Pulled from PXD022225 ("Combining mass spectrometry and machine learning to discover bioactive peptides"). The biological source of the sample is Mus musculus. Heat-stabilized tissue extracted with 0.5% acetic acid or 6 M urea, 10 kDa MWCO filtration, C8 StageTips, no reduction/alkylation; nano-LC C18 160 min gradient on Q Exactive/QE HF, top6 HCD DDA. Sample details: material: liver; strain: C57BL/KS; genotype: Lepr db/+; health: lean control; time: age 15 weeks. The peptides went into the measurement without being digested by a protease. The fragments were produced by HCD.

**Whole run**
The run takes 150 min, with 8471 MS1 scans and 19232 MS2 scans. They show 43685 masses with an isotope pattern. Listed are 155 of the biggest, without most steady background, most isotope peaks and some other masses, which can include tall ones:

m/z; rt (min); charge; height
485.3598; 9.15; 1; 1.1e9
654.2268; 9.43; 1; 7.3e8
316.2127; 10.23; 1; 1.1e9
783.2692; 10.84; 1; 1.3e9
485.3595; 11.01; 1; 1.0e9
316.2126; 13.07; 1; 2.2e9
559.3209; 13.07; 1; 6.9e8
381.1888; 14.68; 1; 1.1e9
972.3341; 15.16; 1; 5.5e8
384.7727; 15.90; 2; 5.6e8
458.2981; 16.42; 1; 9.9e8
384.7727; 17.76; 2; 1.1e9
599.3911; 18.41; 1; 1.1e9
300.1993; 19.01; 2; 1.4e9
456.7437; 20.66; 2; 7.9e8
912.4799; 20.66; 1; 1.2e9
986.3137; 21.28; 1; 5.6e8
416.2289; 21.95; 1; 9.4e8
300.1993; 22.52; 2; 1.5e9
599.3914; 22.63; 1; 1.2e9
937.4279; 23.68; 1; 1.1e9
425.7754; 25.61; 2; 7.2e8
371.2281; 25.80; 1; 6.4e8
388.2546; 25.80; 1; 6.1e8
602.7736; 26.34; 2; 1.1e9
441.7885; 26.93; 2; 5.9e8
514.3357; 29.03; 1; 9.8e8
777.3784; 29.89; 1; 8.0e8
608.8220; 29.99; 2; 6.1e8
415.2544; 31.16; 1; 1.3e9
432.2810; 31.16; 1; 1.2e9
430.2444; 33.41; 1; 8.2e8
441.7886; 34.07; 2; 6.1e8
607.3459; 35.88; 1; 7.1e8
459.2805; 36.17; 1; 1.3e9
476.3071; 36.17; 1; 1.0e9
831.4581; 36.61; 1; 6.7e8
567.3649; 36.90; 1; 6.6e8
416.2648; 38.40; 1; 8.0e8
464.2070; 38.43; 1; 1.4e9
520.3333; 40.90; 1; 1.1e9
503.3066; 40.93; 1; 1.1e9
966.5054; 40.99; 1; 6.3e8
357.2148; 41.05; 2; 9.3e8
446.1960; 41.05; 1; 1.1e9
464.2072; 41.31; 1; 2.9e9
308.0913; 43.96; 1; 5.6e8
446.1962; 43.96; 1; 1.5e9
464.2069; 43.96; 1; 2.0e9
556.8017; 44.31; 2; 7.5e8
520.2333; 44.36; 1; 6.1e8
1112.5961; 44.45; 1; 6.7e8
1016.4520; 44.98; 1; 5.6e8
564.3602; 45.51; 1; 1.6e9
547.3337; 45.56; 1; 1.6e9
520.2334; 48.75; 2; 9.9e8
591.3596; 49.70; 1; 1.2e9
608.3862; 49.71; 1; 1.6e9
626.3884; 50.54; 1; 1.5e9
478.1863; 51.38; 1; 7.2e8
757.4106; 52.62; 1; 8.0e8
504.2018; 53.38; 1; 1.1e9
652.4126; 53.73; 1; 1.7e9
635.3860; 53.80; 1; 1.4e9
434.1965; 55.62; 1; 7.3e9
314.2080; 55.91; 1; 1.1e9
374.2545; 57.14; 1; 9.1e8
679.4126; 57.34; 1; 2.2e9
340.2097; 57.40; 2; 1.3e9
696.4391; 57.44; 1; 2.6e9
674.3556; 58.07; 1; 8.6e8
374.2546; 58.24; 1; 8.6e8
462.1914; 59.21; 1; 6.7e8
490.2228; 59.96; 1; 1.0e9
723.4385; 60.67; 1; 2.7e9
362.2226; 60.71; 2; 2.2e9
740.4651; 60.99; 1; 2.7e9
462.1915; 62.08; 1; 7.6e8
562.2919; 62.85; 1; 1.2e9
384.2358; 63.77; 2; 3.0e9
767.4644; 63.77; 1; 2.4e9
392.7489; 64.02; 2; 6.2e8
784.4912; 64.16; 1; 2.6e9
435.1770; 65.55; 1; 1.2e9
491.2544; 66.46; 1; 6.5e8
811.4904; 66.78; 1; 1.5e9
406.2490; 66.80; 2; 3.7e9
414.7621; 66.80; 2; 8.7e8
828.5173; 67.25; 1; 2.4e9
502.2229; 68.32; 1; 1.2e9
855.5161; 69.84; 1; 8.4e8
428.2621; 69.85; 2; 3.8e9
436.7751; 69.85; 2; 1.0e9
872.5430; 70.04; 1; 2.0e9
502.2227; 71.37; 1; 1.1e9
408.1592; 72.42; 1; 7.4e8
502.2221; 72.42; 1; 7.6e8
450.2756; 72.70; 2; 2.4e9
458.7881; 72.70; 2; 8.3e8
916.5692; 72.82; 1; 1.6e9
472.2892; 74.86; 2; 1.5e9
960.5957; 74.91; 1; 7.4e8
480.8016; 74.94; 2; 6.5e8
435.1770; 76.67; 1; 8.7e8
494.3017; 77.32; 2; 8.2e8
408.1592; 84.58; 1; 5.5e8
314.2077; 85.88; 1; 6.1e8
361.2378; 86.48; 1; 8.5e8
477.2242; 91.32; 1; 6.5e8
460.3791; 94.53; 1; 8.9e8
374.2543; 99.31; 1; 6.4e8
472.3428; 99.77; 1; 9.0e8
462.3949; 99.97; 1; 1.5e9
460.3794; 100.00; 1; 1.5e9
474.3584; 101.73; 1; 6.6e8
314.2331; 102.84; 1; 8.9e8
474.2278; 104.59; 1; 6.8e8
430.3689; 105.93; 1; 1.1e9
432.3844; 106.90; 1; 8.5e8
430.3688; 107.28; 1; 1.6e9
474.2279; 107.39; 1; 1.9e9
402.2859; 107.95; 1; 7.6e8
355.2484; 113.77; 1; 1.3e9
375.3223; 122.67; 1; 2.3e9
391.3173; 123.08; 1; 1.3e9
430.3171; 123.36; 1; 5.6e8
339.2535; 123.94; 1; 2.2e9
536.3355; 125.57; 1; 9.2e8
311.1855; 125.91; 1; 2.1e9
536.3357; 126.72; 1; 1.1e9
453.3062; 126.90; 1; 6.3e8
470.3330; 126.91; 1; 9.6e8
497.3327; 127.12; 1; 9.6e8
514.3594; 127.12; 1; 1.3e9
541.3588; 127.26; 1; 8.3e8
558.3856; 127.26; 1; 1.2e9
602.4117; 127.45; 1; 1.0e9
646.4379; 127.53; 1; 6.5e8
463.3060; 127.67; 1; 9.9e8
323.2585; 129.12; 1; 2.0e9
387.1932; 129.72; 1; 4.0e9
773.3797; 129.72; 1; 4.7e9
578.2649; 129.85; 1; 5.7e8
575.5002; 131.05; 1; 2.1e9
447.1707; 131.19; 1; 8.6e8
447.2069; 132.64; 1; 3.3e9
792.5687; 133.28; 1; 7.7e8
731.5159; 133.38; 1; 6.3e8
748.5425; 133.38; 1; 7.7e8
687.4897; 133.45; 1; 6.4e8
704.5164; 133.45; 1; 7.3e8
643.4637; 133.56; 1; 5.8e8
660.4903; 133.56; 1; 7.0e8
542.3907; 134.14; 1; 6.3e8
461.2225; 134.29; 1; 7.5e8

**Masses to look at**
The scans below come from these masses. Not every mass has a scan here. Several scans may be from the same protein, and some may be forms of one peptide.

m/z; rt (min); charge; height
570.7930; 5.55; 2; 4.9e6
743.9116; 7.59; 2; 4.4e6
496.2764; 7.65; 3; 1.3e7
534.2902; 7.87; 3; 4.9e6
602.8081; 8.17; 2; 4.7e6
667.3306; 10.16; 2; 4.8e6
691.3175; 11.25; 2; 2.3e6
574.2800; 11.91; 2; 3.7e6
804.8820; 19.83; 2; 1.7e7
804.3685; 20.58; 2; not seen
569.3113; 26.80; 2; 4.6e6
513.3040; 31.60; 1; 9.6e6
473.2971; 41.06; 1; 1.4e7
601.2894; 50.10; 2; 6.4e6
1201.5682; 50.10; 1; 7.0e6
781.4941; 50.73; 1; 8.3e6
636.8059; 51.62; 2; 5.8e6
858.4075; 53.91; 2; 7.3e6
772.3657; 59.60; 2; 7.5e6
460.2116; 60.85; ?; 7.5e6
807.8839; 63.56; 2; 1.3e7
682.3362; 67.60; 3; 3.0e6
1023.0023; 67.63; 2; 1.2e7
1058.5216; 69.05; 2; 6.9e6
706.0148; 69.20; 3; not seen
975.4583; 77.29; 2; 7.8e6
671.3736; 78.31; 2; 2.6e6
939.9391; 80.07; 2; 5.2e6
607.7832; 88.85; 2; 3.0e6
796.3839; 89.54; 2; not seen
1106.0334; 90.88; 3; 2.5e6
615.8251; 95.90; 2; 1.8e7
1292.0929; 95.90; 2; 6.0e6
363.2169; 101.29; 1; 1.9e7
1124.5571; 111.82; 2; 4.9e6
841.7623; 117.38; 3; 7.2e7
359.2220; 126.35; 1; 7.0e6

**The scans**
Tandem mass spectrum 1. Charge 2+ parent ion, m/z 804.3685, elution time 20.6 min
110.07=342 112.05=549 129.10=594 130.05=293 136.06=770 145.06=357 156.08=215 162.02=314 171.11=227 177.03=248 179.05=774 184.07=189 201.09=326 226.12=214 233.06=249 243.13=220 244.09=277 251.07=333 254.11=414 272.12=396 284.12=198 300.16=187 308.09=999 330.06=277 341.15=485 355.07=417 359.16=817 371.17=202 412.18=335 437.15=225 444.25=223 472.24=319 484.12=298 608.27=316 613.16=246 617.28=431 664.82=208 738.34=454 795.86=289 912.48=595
Peaks accounted for: b2 = 201.09, b3 = 272.12, b4 = 359.16, b12++ = 617.28, b14++ = 738.34, y2-H2O = 244.09, b3-H2O = 254.11, b4-H2O = 341.15, b5-H2O = 412.18, b12-H2O++ = 608.27, b13-H2O++ = 664.82, precursor-NH3++ = 795.86, imm H = 110.07
Candidate peptides:
- [+42.0106]-ASASASKYNSHSLEN, 90%
From: Myotubularin (Mtm1, Q9Z2C5)

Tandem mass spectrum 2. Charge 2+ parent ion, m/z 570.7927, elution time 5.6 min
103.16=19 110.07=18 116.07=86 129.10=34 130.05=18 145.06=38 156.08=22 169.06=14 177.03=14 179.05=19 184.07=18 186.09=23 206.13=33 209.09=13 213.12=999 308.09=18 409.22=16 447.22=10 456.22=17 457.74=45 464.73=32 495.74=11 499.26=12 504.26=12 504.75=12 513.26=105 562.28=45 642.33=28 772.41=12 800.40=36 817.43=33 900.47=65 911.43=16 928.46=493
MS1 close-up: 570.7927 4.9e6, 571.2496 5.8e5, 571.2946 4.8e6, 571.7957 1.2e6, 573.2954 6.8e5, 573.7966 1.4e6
Peaks accounted for: y1 = 116.07, y2 = 213.12, b2 = 186.09, b6 = 642.33, b8 = 800.40, b9 = 928.46, b9++ = 464.73, b10++ = 513.26, b2-NH3 = 169.06, b9-NH3 = 911.43, b9-NH3++ = 456.22, b10-H2O++ = 504.26, b10-NH3++ = 504.75, a8 = 772.41, a9 = 900.47, precursor-NH3++ = 562.28
Candidate peptides:
- GQGRKDSAQPP, 90%
From: Copper chaperone for superoxide dismutase (Ccs, Q9WU84)

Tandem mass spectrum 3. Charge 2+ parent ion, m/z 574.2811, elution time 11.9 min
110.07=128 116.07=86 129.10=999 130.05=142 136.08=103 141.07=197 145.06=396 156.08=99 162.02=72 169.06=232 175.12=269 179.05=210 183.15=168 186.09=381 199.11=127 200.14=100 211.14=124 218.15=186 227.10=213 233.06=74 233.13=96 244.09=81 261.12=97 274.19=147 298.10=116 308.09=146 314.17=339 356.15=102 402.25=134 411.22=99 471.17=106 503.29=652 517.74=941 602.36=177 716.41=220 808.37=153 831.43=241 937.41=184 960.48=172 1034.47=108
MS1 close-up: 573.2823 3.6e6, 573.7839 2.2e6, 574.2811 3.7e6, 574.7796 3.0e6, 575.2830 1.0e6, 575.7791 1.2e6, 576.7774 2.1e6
Peaks accounted for: y2 = 218.15, y8 = 808.37, y9 = 937.41, y10 = 1034.47, y10++ = 517.74, b2 = 211.14, y2-H2O = 200.14, a2 = 183.15, int. PEE = 356.15, int. PEED = 471.17
Candidate peptides:
- LPEEDSSTAKA, 90%
From: Molybdenum cofactor biosynthesis protein 1 (Mocs1, Q5RKZ7)

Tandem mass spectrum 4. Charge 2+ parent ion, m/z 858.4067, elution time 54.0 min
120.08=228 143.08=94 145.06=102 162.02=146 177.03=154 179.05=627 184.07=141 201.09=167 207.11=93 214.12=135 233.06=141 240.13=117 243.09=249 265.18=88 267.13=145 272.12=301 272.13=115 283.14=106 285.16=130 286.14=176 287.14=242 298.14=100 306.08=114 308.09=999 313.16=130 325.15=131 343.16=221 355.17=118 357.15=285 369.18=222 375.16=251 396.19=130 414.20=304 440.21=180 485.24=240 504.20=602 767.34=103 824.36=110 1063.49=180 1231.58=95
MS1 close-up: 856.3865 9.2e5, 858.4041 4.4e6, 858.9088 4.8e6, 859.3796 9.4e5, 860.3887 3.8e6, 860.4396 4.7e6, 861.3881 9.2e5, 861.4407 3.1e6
Peaks accounted for: y2 = 267.13, y7 = 767.34, y8 = 824.36, y11 = 1063.49, y13 = 1231.58, b2 = 201.09, b3 = 272.12, b4 = 343.16, b5 = 414.20, b6 = 485.24, b4-H2O = 325.15, b5-H2O = 396.19, int. AAA = 214.12, int. AAP = 240.13, int. PGQ = 283.14, int. AAAA = 285.16, imm F = 120.08
Candidate peptides:
- AEAAAAPAPAAGPGQMSFT, 99%
From: ATP synthase F(1) complex subunit delta, mitochondrial (Atp5f1d, Q9D3D9)

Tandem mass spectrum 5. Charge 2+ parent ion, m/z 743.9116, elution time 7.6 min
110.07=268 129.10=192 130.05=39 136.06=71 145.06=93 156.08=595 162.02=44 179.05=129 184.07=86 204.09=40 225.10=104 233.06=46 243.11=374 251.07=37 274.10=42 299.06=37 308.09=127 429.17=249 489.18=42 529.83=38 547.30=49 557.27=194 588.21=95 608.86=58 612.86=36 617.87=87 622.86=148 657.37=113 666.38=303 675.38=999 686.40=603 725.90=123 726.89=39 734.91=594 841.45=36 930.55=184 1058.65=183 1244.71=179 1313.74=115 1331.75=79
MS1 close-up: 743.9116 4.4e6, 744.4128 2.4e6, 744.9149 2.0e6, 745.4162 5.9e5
Peaks accounted for: y1 = 156.08, y2 = 243.11, y4 = 429.17, y5 = 557.27, y8 = 841.45, y11++ = 612.86, y12++ = 686.40, b4 = 547.30, b8 = 930.55, b9 = 1058.65, b9++ = 529.83, b11 = 1244.71, b11++ = 622.86, b12 = 1331.75, b12++ = 666.38, y2-H2O = 225.10, b12-H2O = 1313.74, b12-H2O++ = 657.37, precursor-H2O++ = 734.91, int. GES = 274.10, imm H = 110.07
Candidate peptides:
- DFKRVVGKKGESH, 99%
From: Thioredoxin-like protein 1 (Txnl1, Q8CDN6)

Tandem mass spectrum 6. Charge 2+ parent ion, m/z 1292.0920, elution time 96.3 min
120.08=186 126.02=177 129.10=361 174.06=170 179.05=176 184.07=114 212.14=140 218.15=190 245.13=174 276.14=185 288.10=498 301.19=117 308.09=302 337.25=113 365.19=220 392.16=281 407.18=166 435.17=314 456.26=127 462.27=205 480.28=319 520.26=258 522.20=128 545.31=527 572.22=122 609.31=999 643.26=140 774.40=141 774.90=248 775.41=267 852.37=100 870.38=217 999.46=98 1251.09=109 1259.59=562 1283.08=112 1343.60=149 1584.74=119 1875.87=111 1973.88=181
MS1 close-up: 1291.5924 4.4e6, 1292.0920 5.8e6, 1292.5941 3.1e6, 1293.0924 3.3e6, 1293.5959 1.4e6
Peaks accounted for: none made
Candidate peptides: no confident match

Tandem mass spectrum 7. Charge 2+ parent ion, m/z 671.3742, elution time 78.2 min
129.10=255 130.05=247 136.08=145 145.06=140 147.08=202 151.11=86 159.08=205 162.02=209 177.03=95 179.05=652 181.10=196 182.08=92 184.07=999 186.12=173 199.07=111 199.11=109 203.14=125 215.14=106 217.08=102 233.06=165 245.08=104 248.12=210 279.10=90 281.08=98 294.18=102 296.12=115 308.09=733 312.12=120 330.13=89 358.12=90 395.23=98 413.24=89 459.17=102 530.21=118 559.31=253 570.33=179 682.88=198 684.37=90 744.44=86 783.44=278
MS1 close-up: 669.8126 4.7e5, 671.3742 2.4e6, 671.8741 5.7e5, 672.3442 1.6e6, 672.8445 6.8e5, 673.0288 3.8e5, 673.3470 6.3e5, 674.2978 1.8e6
Peaks accounted for: y2 = 147.08, y3 = 248.12, y6 = 559.31, b6 = 684.37, b7 = 783.44, a2 = 186.12
Candidate peptides:
- NVKQVDVPTLTGA, 90%
From: ATP synthase F(1) complex subunit delta, mitochondrial (Atp5f1d, Q9D3D9)

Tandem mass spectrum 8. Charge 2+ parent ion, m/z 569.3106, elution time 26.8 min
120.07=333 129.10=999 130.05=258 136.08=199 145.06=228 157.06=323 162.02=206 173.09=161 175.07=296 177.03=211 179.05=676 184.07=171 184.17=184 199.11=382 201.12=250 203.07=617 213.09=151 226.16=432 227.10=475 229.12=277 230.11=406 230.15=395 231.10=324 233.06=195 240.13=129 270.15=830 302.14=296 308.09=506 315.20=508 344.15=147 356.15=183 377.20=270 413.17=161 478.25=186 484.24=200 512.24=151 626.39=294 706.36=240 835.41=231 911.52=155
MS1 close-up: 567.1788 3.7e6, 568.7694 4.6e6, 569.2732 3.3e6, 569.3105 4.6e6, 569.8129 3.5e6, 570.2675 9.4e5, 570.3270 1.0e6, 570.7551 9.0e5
Peaks accounted for: y3 = 315.20, y6 = 626.39, y9 = 911.52, b2 = 227.10, b3 = 356.15, b4 = 413.17, b5 = 512.24, y2-NH3 = 201.12, a2 = 199.11, a5 = 484.24
Candidate peptides:
- PEEGVPLTPKA, 99%
From: Molybdenum cofactor biosynthesis protein 1 (Mocs1, Q5RKZ7)

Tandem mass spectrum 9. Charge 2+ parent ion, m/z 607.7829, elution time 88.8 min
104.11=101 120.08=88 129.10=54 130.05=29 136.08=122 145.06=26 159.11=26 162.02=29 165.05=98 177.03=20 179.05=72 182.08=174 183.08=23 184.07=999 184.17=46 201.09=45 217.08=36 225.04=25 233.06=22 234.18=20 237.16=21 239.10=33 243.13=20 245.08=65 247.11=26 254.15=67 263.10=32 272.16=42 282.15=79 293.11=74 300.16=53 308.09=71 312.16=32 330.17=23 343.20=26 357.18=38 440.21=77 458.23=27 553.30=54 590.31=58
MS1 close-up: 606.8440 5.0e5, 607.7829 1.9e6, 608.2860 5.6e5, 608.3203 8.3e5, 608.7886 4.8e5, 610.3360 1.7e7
Peaks accounted for: y1 = 182.08, b2 = 201.09, b3 = 300.16, b4 = 357.18, b5 = 458.23, y2-H2O = 293.11, b2-H2O = 183.08, b3-H2O = 282.15, b5-H2O = 440.21, b6-H2O = 553.30, a3 = 272.16, int. GTLA = 343.20, imm F = 120.08, imm Y = 136.08
Candidate peptides:
- [+42.0106]-ASVGTLAFDEY, 99%
From: T-complex protein 1 subunit epsilon (Cct5, P80316)

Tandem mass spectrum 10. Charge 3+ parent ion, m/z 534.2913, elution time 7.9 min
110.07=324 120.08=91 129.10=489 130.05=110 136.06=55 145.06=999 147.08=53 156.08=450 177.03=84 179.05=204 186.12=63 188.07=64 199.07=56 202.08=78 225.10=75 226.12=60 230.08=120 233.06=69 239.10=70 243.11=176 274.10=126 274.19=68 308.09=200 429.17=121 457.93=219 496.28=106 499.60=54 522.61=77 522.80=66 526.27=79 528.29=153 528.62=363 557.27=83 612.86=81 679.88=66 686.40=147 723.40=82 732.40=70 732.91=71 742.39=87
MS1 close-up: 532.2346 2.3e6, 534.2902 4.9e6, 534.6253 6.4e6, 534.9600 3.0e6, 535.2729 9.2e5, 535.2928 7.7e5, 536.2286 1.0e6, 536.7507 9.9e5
Compared with scan 5, this peptide measures about 114.04 Da heavier. Shared peaks include that scan's y1, y2, y4, y5, y11++ and y12++. Shifted by that mass, divided by the ion's charge: scan 5's b11++ to 679.88 (b12++ here), b12++ to 723.40 (b13++ here).
Peaks accounted for: y1 = 156.08, y2 = 243.11, y4 = 429.17, y5 = 557.27, y7 = 742.39, y11++ = 612.86, y12++ = 686.40, y12+++ = 457.93, y13+++ = 496.28, b2 = 230.08, b9++ = 522.80, b12++ = 679.88, b13++ = 723.40, y2-H2O = 225.10, a2 = 202.08, precursor-H2O+++ = 528.29, precursor-NH3+++ = 528.62, int. GK = 186.12, int. GES = 274.10, imm H = 110.07, imm F = 120.08
Candidate peptides:
- NDFKRVVGKKGESH, 99%
From: Thioredoxin-like protein 1 (Txnl1, Q8CDN6)

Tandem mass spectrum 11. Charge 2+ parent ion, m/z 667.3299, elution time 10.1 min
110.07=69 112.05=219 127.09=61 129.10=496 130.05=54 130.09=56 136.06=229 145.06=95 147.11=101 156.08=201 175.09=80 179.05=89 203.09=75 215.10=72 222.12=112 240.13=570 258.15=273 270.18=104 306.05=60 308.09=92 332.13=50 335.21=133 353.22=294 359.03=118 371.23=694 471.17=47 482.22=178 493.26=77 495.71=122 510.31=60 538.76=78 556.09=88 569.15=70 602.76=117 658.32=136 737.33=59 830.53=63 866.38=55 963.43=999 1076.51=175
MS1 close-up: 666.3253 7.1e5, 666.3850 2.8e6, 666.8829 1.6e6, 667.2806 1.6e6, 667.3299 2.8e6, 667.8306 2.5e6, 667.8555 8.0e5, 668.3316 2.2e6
Peaks accounted for: y1 = 147.11, y5 = 493.26, y7 = 737.33, y8 = 866.38, y9 = 963.43, y9++ = 482.22, y10 = 1076.51, y10++ = 538.76, b2 = 258.15, b3 = 371.23, y1-H2O = 129.10, y1-NH3 = 130.09, b2-H2O = 240.13, b3-H2O = 353.22, precursor-H2O++ = 658.32, int. PEED = 471.17
Candidate peptides:
- EKLPEEDSSTAK, 99%
From: Molybdenum cofactor biosynthesis protein 1 (Mocs1, Q5RKZ7)

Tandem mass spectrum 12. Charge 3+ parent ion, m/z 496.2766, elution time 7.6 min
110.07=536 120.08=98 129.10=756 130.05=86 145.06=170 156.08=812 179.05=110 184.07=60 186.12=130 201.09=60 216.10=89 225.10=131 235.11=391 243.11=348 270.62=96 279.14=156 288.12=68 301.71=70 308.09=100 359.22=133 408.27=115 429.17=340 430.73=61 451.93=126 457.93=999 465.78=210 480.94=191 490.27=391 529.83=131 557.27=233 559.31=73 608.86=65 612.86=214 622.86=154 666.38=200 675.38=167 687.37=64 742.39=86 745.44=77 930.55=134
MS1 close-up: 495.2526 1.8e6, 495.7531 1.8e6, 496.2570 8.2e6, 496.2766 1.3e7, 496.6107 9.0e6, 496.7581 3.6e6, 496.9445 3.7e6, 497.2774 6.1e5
Same neutral mass as scan 5, in a different charge state and at about the same time. Recurring here: that scan's b9++, b11++, b12++, y1, y2, y4, y5 and y11++.
Peaks accounted for: y1 = 156.08, y2 = 243.11, y4 = 429.17, y5 = 557.27, y5++ = 279.14, y7 = 742.39, y11++ = 612.86, y12+++ = 457.93, b6 = 745.44, b8 = 930.55, b8++ = 465.78, b9++ = 529.83, b11++ = 622.86, b12++ = 666.38, y2-H2O = 225.10, y5-NH3++ = 270.62, a2 = 235.11, precursor-H2O+++ = 490.27, int. GK = 186.12, imm H = 110.07, imm F = 120.08
Candidate peptides:
- DFKRVVGKKGESH, 99%
From: Thioredoxin-like protein 1 (Txnl1, Q8CDN6)

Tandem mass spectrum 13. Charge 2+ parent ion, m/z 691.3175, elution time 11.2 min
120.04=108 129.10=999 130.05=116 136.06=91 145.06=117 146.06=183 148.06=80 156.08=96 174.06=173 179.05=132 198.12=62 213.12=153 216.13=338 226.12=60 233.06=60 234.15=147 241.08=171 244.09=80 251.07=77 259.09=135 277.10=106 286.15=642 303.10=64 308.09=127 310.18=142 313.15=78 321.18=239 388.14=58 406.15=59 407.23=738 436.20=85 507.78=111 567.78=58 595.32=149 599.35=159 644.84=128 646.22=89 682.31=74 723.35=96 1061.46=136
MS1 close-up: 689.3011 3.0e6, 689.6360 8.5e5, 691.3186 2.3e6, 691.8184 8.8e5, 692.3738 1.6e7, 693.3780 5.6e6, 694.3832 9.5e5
Peaks accounted for: y2 = 234.15, y3 = 321.18, y4 = 436.20, y7 = 723.35, b1 = 174.06, b2 = 303.10, b9 = 1061.46, y2-H2O = 216.13, a1 = 146.06, precursor-H2O++ = 682.31
Candidate peptides:
- [+42.0106]-MENNKTSVDSKS, 99%
From: Caspase-3 (Casp3, P70677)

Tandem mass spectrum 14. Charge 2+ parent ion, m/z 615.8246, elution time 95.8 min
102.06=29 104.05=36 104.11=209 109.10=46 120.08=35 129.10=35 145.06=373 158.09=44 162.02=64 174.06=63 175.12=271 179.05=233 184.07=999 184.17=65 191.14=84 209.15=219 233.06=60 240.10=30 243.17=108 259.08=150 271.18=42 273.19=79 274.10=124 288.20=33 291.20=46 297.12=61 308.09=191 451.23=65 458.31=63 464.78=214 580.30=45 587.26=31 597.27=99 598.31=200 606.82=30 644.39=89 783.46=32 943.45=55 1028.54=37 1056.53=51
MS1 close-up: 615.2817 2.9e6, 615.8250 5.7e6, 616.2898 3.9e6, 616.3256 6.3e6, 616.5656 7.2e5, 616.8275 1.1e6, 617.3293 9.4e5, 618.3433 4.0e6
Peaks accounted for: y1 = 175.12, y2 = 288.20, y4 = 458.31, y5 = 644.39, y7++ = 464.78, b1 = 174.06, b4 = 587.26, b7 = 943.45, b8 = 1056.53, y1-NH3 = 158.09, y2-NH3 = 271.18, y6-NH3 = 783.46, a8 = 1028.54, precursor-H2O++ = 606.82, imm E = 102.06, imm M = 104.05
Candidate peptides:
- [+42.0106]-MEQRWGLLR, 99%
From: Transferrin receptor protein 2 (Tfr2, Q9JKX3)

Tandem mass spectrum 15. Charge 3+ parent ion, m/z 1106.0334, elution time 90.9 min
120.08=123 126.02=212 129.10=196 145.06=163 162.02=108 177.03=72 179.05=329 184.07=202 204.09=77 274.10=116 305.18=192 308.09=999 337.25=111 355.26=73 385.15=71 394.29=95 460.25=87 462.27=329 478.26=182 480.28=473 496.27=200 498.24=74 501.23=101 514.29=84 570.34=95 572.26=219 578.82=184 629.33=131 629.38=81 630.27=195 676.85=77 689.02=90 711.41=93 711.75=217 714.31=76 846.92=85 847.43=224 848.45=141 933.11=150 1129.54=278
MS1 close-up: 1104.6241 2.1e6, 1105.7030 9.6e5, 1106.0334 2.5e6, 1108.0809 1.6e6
Peaks accounted for: none made
Candidate peptides: unassigned

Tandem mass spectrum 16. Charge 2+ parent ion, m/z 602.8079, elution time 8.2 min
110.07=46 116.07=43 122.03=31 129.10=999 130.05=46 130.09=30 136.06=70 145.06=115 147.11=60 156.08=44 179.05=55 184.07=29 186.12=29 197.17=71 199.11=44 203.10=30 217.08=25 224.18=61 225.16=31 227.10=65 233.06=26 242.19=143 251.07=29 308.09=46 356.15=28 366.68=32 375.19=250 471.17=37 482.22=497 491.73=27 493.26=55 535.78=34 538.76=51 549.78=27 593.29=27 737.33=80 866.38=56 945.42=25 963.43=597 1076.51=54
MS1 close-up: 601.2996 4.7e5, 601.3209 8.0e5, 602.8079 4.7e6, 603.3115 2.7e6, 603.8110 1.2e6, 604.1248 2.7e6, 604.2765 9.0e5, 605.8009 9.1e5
Relative to scan 11, the neutral mass is about 129.04 Da lighter. Recurring here: that scan's y1, y5, y7, y8, y9, y9++, y10 and y10++. Shifted by that mass: scan 11's b3 to 242.19 (b2 here).
Peaks accounted for: y1 = 147.11, y5 = 493.26, y7 = 737.33, y8 = 866.38, y9 = 963.43, y9++ = 482.22, y10 = 1076.51, y10++ = 538.76, b2 = 242.19, y1-H2O = 129.10, y1-NH3 = 130.09, y9-H2O = 945.42, b2-H2O = 224.18, b2-NH3 = 225.16, int. PE-CO = 199.11, int. PE = 227.10, int. PEE = 356.15, int. PEED = 471.17
Candidate peptides:
- KLPEEDSSTAK, 99%
From: Molybdenum cofactor biosynthesis protein 1 (Mocs1, Q5RKZ7)

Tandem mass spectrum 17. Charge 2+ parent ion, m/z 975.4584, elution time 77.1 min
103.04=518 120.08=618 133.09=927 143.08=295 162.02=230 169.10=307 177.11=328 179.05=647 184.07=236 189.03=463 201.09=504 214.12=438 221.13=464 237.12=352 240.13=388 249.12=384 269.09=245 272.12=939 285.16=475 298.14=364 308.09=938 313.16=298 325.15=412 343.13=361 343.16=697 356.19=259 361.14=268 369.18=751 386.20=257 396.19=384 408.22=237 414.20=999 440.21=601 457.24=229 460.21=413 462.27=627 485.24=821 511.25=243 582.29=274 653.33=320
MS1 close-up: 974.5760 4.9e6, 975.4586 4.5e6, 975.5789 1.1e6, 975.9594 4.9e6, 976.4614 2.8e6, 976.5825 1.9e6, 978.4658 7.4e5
Against scan 4, the neutral mass is about 234.10 Da heavier. The peaks in common include scan 4's b2, b3, b4, b5 and b6.
Peaks accounted for: y2 = 237.12, b2 = 201.09, b3 = 272.12, b4 = 343.16, b5 = 414.20, b6 = 485.24, b7 = 582.29, b8 = 653.33, b4-H2O = 325.15, b5-H2O = 396.19, a5 = 386.20, a6 = 457.24, int. AAA = 214.12, int. AAP = 240.13, int. AAAA = 285.16, int. PAPAA = 408.22, imm F = 120.08
Candidate peptides:
- AEAAAAPAPAAGPGQM[+15.9949]SFTFA, 90%
From: ATP synthase F(1) complex subunit delta, mitochondrial (Atp5f1d, Q9D3D9)

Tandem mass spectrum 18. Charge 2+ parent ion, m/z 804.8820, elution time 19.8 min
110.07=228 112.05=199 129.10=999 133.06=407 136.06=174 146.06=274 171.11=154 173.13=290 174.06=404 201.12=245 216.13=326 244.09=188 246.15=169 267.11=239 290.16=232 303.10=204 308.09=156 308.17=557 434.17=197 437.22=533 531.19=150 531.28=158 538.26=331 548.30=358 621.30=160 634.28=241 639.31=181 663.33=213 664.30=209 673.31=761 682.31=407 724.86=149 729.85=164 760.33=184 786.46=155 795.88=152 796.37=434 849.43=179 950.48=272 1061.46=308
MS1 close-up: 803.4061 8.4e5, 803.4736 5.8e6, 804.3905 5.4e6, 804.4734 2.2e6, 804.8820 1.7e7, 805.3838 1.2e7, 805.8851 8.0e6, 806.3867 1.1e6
Relative to scan 13, the neutral mass is about 227.13 Da heavier. Recurring here: that scan's b1, b2 and b9. Moved by the same mass: scan 13's y3 to 548.30 (y5 here), y4 to 663.33 (y6 here), y7 to 950.48 (y9 here).
Peaks accounted for: y1 = 133.06, y2 = 246.15, y5 = 548.30, y6 = 663.33, y8 = 849.43, y9 = 950.48, b1 = 174.06, b2 = 303.10, b4 = 531.19, b6 = 760.33, b9 = 1061.46, b12++ = 682.31, y5-NH3 = 531.28, b12-H2O++ = 673.31, b13-H2O++ = 729.85, a1 = 146.06, precursor-H2O++ = 795.88, precursor-NH3++ = 796.37, int. SI-CO = 173.13, int. SI = 201.12, int. SK = 216.13, int. EN = 244.09
Candidate peptides:
- [+42.0106]-MENNKTSVDSKSIN, 99%
From: Caspase-3 (Casp3, P70677)

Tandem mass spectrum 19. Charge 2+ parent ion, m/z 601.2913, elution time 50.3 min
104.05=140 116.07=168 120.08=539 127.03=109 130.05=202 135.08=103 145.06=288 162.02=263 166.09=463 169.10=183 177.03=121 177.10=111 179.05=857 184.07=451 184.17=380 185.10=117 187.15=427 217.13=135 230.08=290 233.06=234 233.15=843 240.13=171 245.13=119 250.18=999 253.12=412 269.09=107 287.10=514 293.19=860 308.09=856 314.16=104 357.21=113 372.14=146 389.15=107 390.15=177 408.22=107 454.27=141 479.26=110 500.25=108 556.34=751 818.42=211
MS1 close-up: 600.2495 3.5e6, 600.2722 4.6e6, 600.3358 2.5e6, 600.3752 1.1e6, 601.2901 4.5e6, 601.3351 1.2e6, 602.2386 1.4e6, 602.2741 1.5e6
Peaks accounted for: y1 = 166.09, y2 = 253.12, b2 = 169.10, b3 = 240.13, b5 = 408.22, b6 = 479.26, b10 = 818.42, imm M = 104.05, imm F = 120.08
Candidate peptides:
- APAPAAGPGQMSF, 90%
From: ATP synthase F(1) complex subunit delta, mitochondrial (Atp5f1d, Q9D3D9)

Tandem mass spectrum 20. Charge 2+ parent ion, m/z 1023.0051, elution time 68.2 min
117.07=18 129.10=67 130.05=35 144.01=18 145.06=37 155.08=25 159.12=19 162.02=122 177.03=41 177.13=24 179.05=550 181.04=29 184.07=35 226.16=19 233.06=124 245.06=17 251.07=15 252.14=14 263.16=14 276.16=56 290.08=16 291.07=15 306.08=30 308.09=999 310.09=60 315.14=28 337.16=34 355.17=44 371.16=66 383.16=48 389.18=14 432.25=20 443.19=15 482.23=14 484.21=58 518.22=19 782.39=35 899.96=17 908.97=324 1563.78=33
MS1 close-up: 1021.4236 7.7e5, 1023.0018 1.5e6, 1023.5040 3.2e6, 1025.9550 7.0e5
Peaks accounted for: y2 = 276.16, y4 = 432.25, y15 = 1563.78, y15++ = 782.39, y18++ = 908.97, b4 = 383.16, b5 = 482.23, y1-H2O = 130.05, y18-H2O++ = 899.96
Candidate peptides:
- [+42.0106]-ADPGVPGRYESGTGNLGVKE, 90%
From: Uncharacterized protein C1orf50 homolog (Q5EBG8)

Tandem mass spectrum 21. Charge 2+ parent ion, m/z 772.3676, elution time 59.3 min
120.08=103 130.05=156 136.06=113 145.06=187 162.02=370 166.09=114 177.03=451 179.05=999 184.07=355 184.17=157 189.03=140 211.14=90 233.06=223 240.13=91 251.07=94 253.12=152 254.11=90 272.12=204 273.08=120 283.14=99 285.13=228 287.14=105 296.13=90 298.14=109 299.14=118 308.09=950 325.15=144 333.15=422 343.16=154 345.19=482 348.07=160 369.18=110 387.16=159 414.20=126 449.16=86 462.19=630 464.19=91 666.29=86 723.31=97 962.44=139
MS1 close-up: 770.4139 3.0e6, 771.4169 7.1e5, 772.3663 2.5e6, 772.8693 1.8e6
Peaks accounted for: y1 = 166.09, y2 = 253.12, y6 = 666.29, y7 = 723.31, y10 = 962.44, b3 = 272.12, b4 = 343.16, b5 = 414.20, b3-H2O = 254.11, b4-H2O = 325.15, imm F = 120.08
Candidate peptides:
- EAAAAPAPAAGPGQMSF, 99%
From: ATP synthase F(1) complex subunit delta, mitochondrial (Atp5f1d, Q9D3D9)

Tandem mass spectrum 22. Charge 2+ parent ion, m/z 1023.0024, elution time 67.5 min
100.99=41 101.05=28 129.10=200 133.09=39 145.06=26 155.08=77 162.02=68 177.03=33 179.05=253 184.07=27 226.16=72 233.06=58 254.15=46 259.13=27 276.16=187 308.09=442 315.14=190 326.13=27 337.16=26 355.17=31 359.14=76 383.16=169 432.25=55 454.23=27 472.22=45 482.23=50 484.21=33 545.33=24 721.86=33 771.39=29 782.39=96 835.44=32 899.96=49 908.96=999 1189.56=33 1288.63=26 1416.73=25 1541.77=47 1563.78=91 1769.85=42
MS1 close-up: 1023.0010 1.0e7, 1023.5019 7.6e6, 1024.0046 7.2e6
Same precursor as scan 20. Shared peaks include that scan's b4, b5, y2, y4, y15, y15++ and y18++.
Peaks accounted for: y2 = 276.16, y4 = 432.25, y5 = 545.33, y15 = 1563.78, y15++ = 782.39, y18++ = 908.96, b3 = 326.13, b4 = 383.16, b5 = 482.23, b18 = 1769.85, y2-NH3 = 259.13, y18-H2O++ = 899.96, a5 = 454.23, int. SG = 145.06, int. PG = 155.08, int. PGV = 254.15
Candidate peptides:
- [+42.0106]-ADPGVPGRYESGTGNLGVKE, 90%
From: Uncharacterized protein C1orf50 homolog (Q5EBG8)

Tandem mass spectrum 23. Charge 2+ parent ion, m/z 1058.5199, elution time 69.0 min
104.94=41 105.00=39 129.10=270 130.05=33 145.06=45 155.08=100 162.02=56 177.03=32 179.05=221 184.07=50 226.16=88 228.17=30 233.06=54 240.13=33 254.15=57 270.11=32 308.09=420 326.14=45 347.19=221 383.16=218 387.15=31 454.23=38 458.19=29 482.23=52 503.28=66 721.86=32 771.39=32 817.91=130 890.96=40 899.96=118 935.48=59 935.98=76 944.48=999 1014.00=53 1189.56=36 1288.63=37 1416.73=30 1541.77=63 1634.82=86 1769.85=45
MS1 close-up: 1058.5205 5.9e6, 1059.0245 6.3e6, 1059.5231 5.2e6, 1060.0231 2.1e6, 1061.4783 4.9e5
Relative to scan 20, the neutral mass is about 71.03 Da heavier. Recurring here: that scan's b4 and b5. Moved by the same mass, divided by the ion's charge: that scan's y2 to 347.19 (y3 here), y4 to 503.28 (y5 here), y15 to 1634.82 (y16 here), y15++ to 817.91 (y16++ here), y18++ to 944.48 (y19++ here).
Peaks accounted for: y3 = 347.19, y5 = 503.28, y16 = 1634.82, y16++ = 817.91, y19++ = 944.48, b3 = 326.14, b4 = 383.16, b5 = 482.23, b18 = 1769.85, b20++ = 1014.00, y19-H2O++ = 935.48, y19-NH3++ = 935.98, a5 = 454.23, int. SG = 145.06, int. PG = 155.08, int. VK = 228.17, int. PGV = 254.15, int. DPG = 270.11
Candidate peptides:
- [+42.0106]-ADPGVPGRYESGTGNLGVKEA, 90%
From: Uncharacterized protein C1orf50 homolog (Q5EBG8)

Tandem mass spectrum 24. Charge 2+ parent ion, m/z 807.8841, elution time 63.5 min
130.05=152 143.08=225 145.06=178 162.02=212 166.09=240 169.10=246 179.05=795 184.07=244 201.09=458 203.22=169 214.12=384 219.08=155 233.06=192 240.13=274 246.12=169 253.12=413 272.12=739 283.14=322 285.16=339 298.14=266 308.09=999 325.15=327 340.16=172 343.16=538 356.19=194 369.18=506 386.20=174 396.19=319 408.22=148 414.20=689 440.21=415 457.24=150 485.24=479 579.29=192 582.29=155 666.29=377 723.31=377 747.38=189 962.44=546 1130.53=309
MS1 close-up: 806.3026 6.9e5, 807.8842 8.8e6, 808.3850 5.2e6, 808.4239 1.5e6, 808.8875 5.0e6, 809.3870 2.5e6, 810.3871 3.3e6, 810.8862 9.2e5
Compared with scan 21, this peptide measures about 71.03 Da heavier. The peaks in common include that scan's y1, y2, y6, y7 and y10. Moved by the same mass: scan 21's b3 to 343.16 (b4 here), b4 to 414.20 (b5 here), b5 to 485.24 (b6 here).
Peaks accounted for: y1 = 166.09, y2 = 253.12, y6 = 666.29, y7 = 723.31, y10 = 962.44, y12 = 1130.53, b2 = 201.09, b3 = 272.12, b4 = 343.16, b5 = 414.20, b6 = 485.24, b7 = 582.29, b4-H2O = 325.15, b5-H2O = 396.19, a5 = 386.20, a6 = 457.24, int. AA = 143.08, int. AP = 169.10, int. AAA = 214.12, int. MS = 219.08, int. AAP = 240.13, int. PGQ = 283.14, int. AAAA = 285.16, int. GPGQ = 340.16, int. PAPAA = 408.22
Candidate peptides:
- AEAAAAPAPAAGPGQMSF, 99%
From: ATP synthase F(1) complex subunit delta, mitochondrial (Atp5f1d, Q9D3D9)

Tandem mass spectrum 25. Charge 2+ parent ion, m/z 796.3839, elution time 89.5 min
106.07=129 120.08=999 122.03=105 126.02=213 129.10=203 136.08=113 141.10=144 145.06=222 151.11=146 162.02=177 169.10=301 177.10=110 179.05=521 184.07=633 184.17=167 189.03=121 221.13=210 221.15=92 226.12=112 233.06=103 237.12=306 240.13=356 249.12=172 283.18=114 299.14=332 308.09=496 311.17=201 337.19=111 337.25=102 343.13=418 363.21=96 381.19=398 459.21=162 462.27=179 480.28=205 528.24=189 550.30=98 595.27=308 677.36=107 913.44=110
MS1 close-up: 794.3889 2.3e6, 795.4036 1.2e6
Peaks accounted for: y2 = 237.12, b3 = 240.13, b4 = 311.17, b7 = 550.30, a4 = 283.18, int. AGP = 226.12, int. APAP = 337.19, imm F = 120.08
Candidate peptides:
- AAPAPAAGPGQMSFTFA, 90%
From: ATP synthase F(1) complex subunit delta, mitochondrial (Atp5f1d, Q9D3D9)

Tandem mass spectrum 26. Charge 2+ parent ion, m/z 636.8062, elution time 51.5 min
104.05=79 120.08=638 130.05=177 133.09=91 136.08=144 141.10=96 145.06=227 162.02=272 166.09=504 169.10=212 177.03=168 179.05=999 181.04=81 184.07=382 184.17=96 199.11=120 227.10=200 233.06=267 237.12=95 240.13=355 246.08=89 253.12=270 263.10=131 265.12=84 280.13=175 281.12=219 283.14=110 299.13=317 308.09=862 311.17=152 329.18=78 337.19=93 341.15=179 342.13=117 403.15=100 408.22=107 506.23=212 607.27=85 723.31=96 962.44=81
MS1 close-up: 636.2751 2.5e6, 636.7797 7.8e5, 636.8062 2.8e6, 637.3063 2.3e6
Relative to scan 19, the neutral mass is about 71.03 Da heavier. Shared peaks include scan 19's y1 and y2. Moved by the same mass: scan 19's b2 to 240.13 (b3 here), b3 to 311.17 (b4 here).
Peaks accounted for: y1 = 166.09, y2 = 253.12, y7 = 723.31, y10 = 962.44, b3 = 240.13, b4 = 311.17, b5 = 408.22, int. PGQ = 283.14, int. APAP = 337.19, imm M = 104.05, imm F = 120.08
Candidate peptides:
- AAPAPAAGPGQMSF, 90%
From: ATP synthase F(1) complex subunit delta, mitochondrial (Atp5f1d, Q9D3D9)

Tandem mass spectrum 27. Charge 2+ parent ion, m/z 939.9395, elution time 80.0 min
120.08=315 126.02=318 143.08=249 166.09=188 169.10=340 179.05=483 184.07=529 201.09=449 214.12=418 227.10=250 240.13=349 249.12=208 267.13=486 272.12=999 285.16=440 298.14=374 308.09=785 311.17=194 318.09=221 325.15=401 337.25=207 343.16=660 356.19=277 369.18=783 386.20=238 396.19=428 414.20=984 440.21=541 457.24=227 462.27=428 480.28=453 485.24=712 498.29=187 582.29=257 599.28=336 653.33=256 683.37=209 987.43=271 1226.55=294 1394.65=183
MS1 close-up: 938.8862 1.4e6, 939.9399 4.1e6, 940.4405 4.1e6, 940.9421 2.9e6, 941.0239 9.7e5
Against scan 17, this peptide measures about 71.04 Da lighter. The peaks in common include scan 17's b2, b3, b4, b5, b6, b7 and b8. Shifted by that mass: scan 17's y2 to 166.09 (y1 here).
Peaks accounted for: y1 = 166.09, y2 = 267.13, y9 = 987.43, y12 = 1226.55, y14 = 1394.65, b2 = 201.09, b3 = 272.12, b4 = 343.16, b5 = 414.20, b6 = 485.24, b7 = 582.29, b8 = 653.33, y2-H2O = 249.12, b4-H2O = 325.15, b5-H2O = 396.19, a5 = 386.20, a6 = 457.24, int. AA = 143.08, int. AP = 169.10, int. AAA = 214.12, int. AAP = 240.13, int. AAAA = 285.16, int. AAAP = 311.17, imm F = 120.08
Candidate peptides:
- AEAAAAPAPAAGPGQM[+15.9949]SFTF, 98%
From: ATP synthase F(1) complex subunit delta, mitochondrial (Atp5f1d, Q9D3D9)

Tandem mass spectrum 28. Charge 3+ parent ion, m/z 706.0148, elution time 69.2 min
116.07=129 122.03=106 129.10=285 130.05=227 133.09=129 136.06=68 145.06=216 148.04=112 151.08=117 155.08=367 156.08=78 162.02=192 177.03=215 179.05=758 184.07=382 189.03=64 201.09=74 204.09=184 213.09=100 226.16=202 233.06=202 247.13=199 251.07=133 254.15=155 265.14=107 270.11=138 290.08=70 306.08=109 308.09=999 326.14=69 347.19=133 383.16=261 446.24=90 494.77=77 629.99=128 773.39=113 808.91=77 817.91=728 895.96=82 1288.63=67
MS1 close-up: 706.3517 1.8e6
The same neutral mass as scan 23, at another charge and at about the same time. The peaks in common include that scan's b3, b4, y3 and y16++.
Peaks accounted for: y3 = 347.19, y16++ = 817.91, y18++ = 895.96, y19+++ = 629.99, b3 = 326.14, b4 = 383.16, y16-H2O++ = 808.91, a2 = 201.09
Candidate peptides:
- [+42.0106]-ADPGVPGRYESGTGNLGVKEA, 60%
From: Uncharacterized protein C1orf50 homolog (Q5EBG8), if the peptide is right

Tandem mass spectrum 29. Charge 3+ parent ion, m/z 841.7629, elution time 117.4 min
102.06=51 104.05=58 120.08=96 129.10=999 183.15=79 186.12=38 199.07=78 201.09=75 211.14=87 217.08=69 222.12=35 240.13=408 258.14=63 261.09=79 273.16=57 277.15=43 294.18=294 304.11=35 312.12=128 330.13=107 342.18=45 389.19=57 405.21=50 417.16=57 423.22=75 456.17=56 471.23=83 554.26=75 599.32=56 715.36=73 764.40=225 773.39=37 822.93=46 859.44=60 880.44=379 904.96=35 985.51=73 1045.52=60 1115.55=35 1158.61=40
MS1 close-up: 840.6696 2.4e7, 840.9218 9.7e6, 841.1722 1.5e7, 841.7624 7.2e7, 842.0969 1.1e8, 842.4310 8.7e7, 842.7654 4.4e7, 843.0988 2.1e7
Peaks accounted for: y2 = 294.18, y3 = 423.22, y4 = 554.26, y6 = 764.40, y16++ = 904.96, b2 = 201.09, b3 = 330.13, b4 = 417.16, b7 = 715.36, b15++ = 773.39, b16++ = 822.93, b17++ = 880.44, b19++ = 985.51, b21++ = 1115.55, y2-NH3 = 277.15, y3-H2O = 405.21, b3-H2O = 312.12, b5-H2O = 456.17, int. PI-CO = 183.15, int. GK = 186.12, int. SE-H2O = 199.07, int. PI = 211.14, int. SE = 217.08, int. EK-H2O = 240.13, int. EK = 258.14, int. ME = 261.09, int. SGK = 273.16, int. SES = 304.11, int. PIM = 342.18, int. MEK = 389.19, int. PIME = 471.23, int. PIMEK = 599.32, imm E = 102.06, imm M = 104.05, imm F = 120.08
Candidate peptides:
- [+42.0106]-ASESGKLWGGRFVGAVDPIMEKF, 90%
From: Argininosuccinate lyase (Asl, Q91YI0)

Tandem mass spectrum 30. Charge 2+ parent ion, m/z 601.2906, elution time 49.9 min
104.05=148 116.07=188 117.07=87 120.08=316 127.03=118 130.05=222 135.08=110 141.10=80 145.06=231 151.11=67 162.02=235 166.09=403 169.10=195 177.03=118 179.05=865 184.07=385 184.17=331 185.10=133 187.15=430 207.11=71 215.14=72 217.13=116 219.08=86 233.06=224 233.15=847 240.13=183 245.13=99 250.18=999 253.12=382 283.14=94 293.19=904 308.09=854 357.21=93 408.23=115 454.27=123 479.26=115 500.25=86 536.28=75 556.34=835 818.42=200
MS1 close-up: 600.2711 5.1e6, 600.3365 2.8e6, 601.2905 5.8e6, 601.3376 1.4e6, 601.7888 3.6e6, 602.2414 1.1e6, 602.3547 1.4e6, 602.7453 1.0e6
Same precursor as scan 19 and at about the same time. The peaks in common include that scan's b2, b3, b5, b6, b10, y1 and y2.
Peaks accounted for: y1 = 166.09, y2 = 253.12, b2 = 169.10, b3 = 240.13, b5 = 408.23, b6 = 479.26, b7 = 536.28, b10 = 818.42, a2 = 141.10, imm M = 104.05, imm F = 120.08
Candidate peptides:
- APAPAAGPGQMSF, 99%
From: ATP synthase F(1) complex subunit delta, mitochondrial (Atp5f1d, Q9D3D9)

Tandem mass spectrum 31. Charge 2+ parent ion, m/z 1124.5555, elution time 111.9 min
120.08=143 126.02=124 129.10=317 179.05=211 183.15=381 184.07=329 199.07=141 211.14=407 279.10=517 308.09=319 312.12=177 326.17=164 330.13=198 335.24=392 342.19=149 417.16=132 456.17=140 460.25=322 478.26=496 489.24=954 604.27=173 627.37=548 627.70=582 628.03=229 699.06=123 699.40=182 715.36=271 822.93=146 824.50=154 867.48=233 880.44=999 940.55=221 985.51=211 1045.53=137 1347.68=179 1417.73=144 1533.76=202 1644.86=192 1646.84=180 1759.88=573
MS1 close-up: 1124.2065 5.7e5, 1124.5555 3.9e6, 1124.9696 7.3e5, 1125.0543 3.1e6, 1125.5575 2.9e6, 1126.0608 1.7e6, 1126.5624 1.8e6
Relative to scan 29, the neutral mass is about 275.17 Da lighter. Shared peaks include scan 29's b3, b4, b7, b16++, b17++ and b19++. Shifted by that mass: that scan's y4 to 279.10 (y2 here), y6 to 489.24 (y4 here).
Peaks accounted for: y2 = 279.10, y4 = 489.24, y5 = 604.27, y13 = 1347.68, y14 = 1533.76, y15 = 1646.84, b3 = 330.13, b4 = 417.16, b7 = 715.36, b13 = 1417.73, b16 = 1644.86, b16++ = 822.93, b17 = 1759.88, b17++ = 880.44, b19++ = 985.51, b3-H2O = 312.12, b5-H2O = 456.17, int. PI-CO = 183.15, int. PI = 211.14, int. DPI = 326.17, int. PIM = 342.19, imm F = 120.08
Candidate peptides:
- [+42.0106]-ASESGKLWGGRFVGAVDPIME, 90%
From: Argininosuccinate lyase (Asl, Q91YI0)

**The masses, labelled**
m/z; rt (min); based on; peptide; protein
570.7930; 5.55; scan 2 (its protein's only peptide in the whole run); GQGRKDSAQPP; Ccs (rests on one peptide)
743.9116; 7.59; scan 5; DFKRVVGKKGESH; Txnl1
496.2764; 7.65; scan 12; DFKRVVGKKGESH; Txnl1
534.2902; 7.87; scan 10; NDFKRVVGKKGESH; Txnl1
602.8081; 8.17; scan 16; KLPEEDSSTAK; Mocs1
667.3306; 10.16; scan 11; EKLPEEDSSTAK; Mocs1
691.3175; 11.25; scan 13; [+42.0106]-MENNKTSVDSKS; Casp3
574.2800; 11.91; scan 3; LPEEDSSTAKA; Mocs1
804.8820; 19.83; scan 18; [+42.0106]-MENNKTSVDSKSIN; Casp3
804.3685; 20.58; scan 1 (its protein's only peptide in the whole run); [+42.0106]-ASASASKYNSHSLEN; Mtm1 (rests on one peptide)
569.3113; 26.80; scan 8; PEEGVPLTPKA; Mocs1
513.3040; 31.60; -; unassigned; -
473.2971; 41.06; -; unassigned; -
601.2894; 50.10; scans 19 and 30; APAPAAGPGQMSF; Atp5f1d
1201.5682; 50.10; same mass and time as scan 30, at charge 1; APAPAAGPGQMSF; Atp5f1d
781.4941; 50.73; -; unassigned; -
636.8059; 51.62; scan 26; AAPAPAAGPGQMSF; Atp5f1d
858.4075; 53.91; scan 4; AEAAAAPAPAAGPGQMSFT; Atp5f1d
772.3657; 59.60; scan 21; EAAAAPAPAAGPGQMSF; Atp5f1d
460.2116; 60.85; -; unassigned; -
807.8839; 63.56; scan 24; AEAAAAPAPAAGPGQMSF; Atp5f1d
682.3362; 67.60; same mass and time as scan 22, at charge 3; [+42.0106]-ADPGVPGRYESGTGNLGVKE; Uncharacterized protein C1orf50 homolog (Q5EBG8)
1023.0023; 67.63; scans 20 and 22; [+42.0106]-ADPGVPGRYESGTGNLGVKE; Uncharacterized protein C1orf50 homolog (Q5EBG8)
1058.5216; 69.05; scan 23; [+42.0106]-ADPGVPGRYESGTGNLGVKEA; Uncharacterized protein C1orf50 homolog (Q5EBG8)
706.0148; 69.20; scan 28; [+42.0106]-ADPGVPGRYESGTGNLGVKEA (uncertain); Uncharacterized protein C1orf50 homolog (Q5EBG8), if the peptide is right
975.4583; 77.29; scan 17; AEAAAAPAPAAGPGQM[+15.9949]SFTFA; Atp5f1d
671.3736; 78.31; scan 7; NVKQVDVPTLTGA; Atp5f1d
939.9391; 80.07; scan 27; AEAAAAPAPAAGPGQM[+15.9949]SFTF; Atp5f1d
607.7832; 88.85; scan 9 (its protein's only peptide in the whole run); [+42.0106]-ASVGTLAFDEY; Cct5 (rests on one peptide)
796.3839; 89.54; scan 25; AAPAPAAGPGQMSFTFA; Atp5f1d
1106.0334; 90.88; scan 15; unassigned; -
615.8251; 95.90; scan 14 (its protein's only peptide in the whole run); [+42.0106]-MEQRWGLLR; Tfr2 (rests on one peptide)
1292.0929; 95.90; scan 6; unassigned; -
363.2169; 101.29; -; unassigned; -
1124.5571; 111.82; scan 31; [+42.0106]-ASESGKLWGGRFVGAVDPIME; Asl
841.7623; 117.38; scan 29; [+42.0106]-ASESGKLWGGRFVGAVDPIMEKF; Asl
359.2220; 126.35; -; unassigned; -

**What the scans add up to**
- Scans 3, 8, 11 and 16: 4 peptides of Molybdenum cofactor biosynthesis protein 1 (Mocs1, Q5RKZ7). These scans cover residues 89-99 and 279-291 of its 636 residues.
- Scans 4, 7, 17, 19, 21, 24, 25, 26, 27 and 30: 9 peptides of ATP synthase F(1) complex subunit delta, mitochondrial (Atp5f1d, Q9D3D9). These scans cover residues 23-43 and 54-66 of its 168 residues.
- Scans 5, 10 and 12: 2 peptides of Thioredoxin-like protein 1 (Txnl1, Q8CDN6). These scans cover residues 276-289 of its 289 residues.
- Scans 13 and 18: 2 peptides of Caspase-3 (Casp3, P70677). These scans cover residues 1-14 of its 277 residues.
- Scans 20, 22 and 23: 2 peptides of Uncharacterized protein C1orf50 homolog (Q5EBG8). These scans cover residues 2-22 of its 199 residues. Scan 28 may belong here too.
- Scans 29 and 31: 2 peptides of Argininosuccinate lyase (Asl, Q91YI0). These scans cover residues 2-24 of its 464 residues.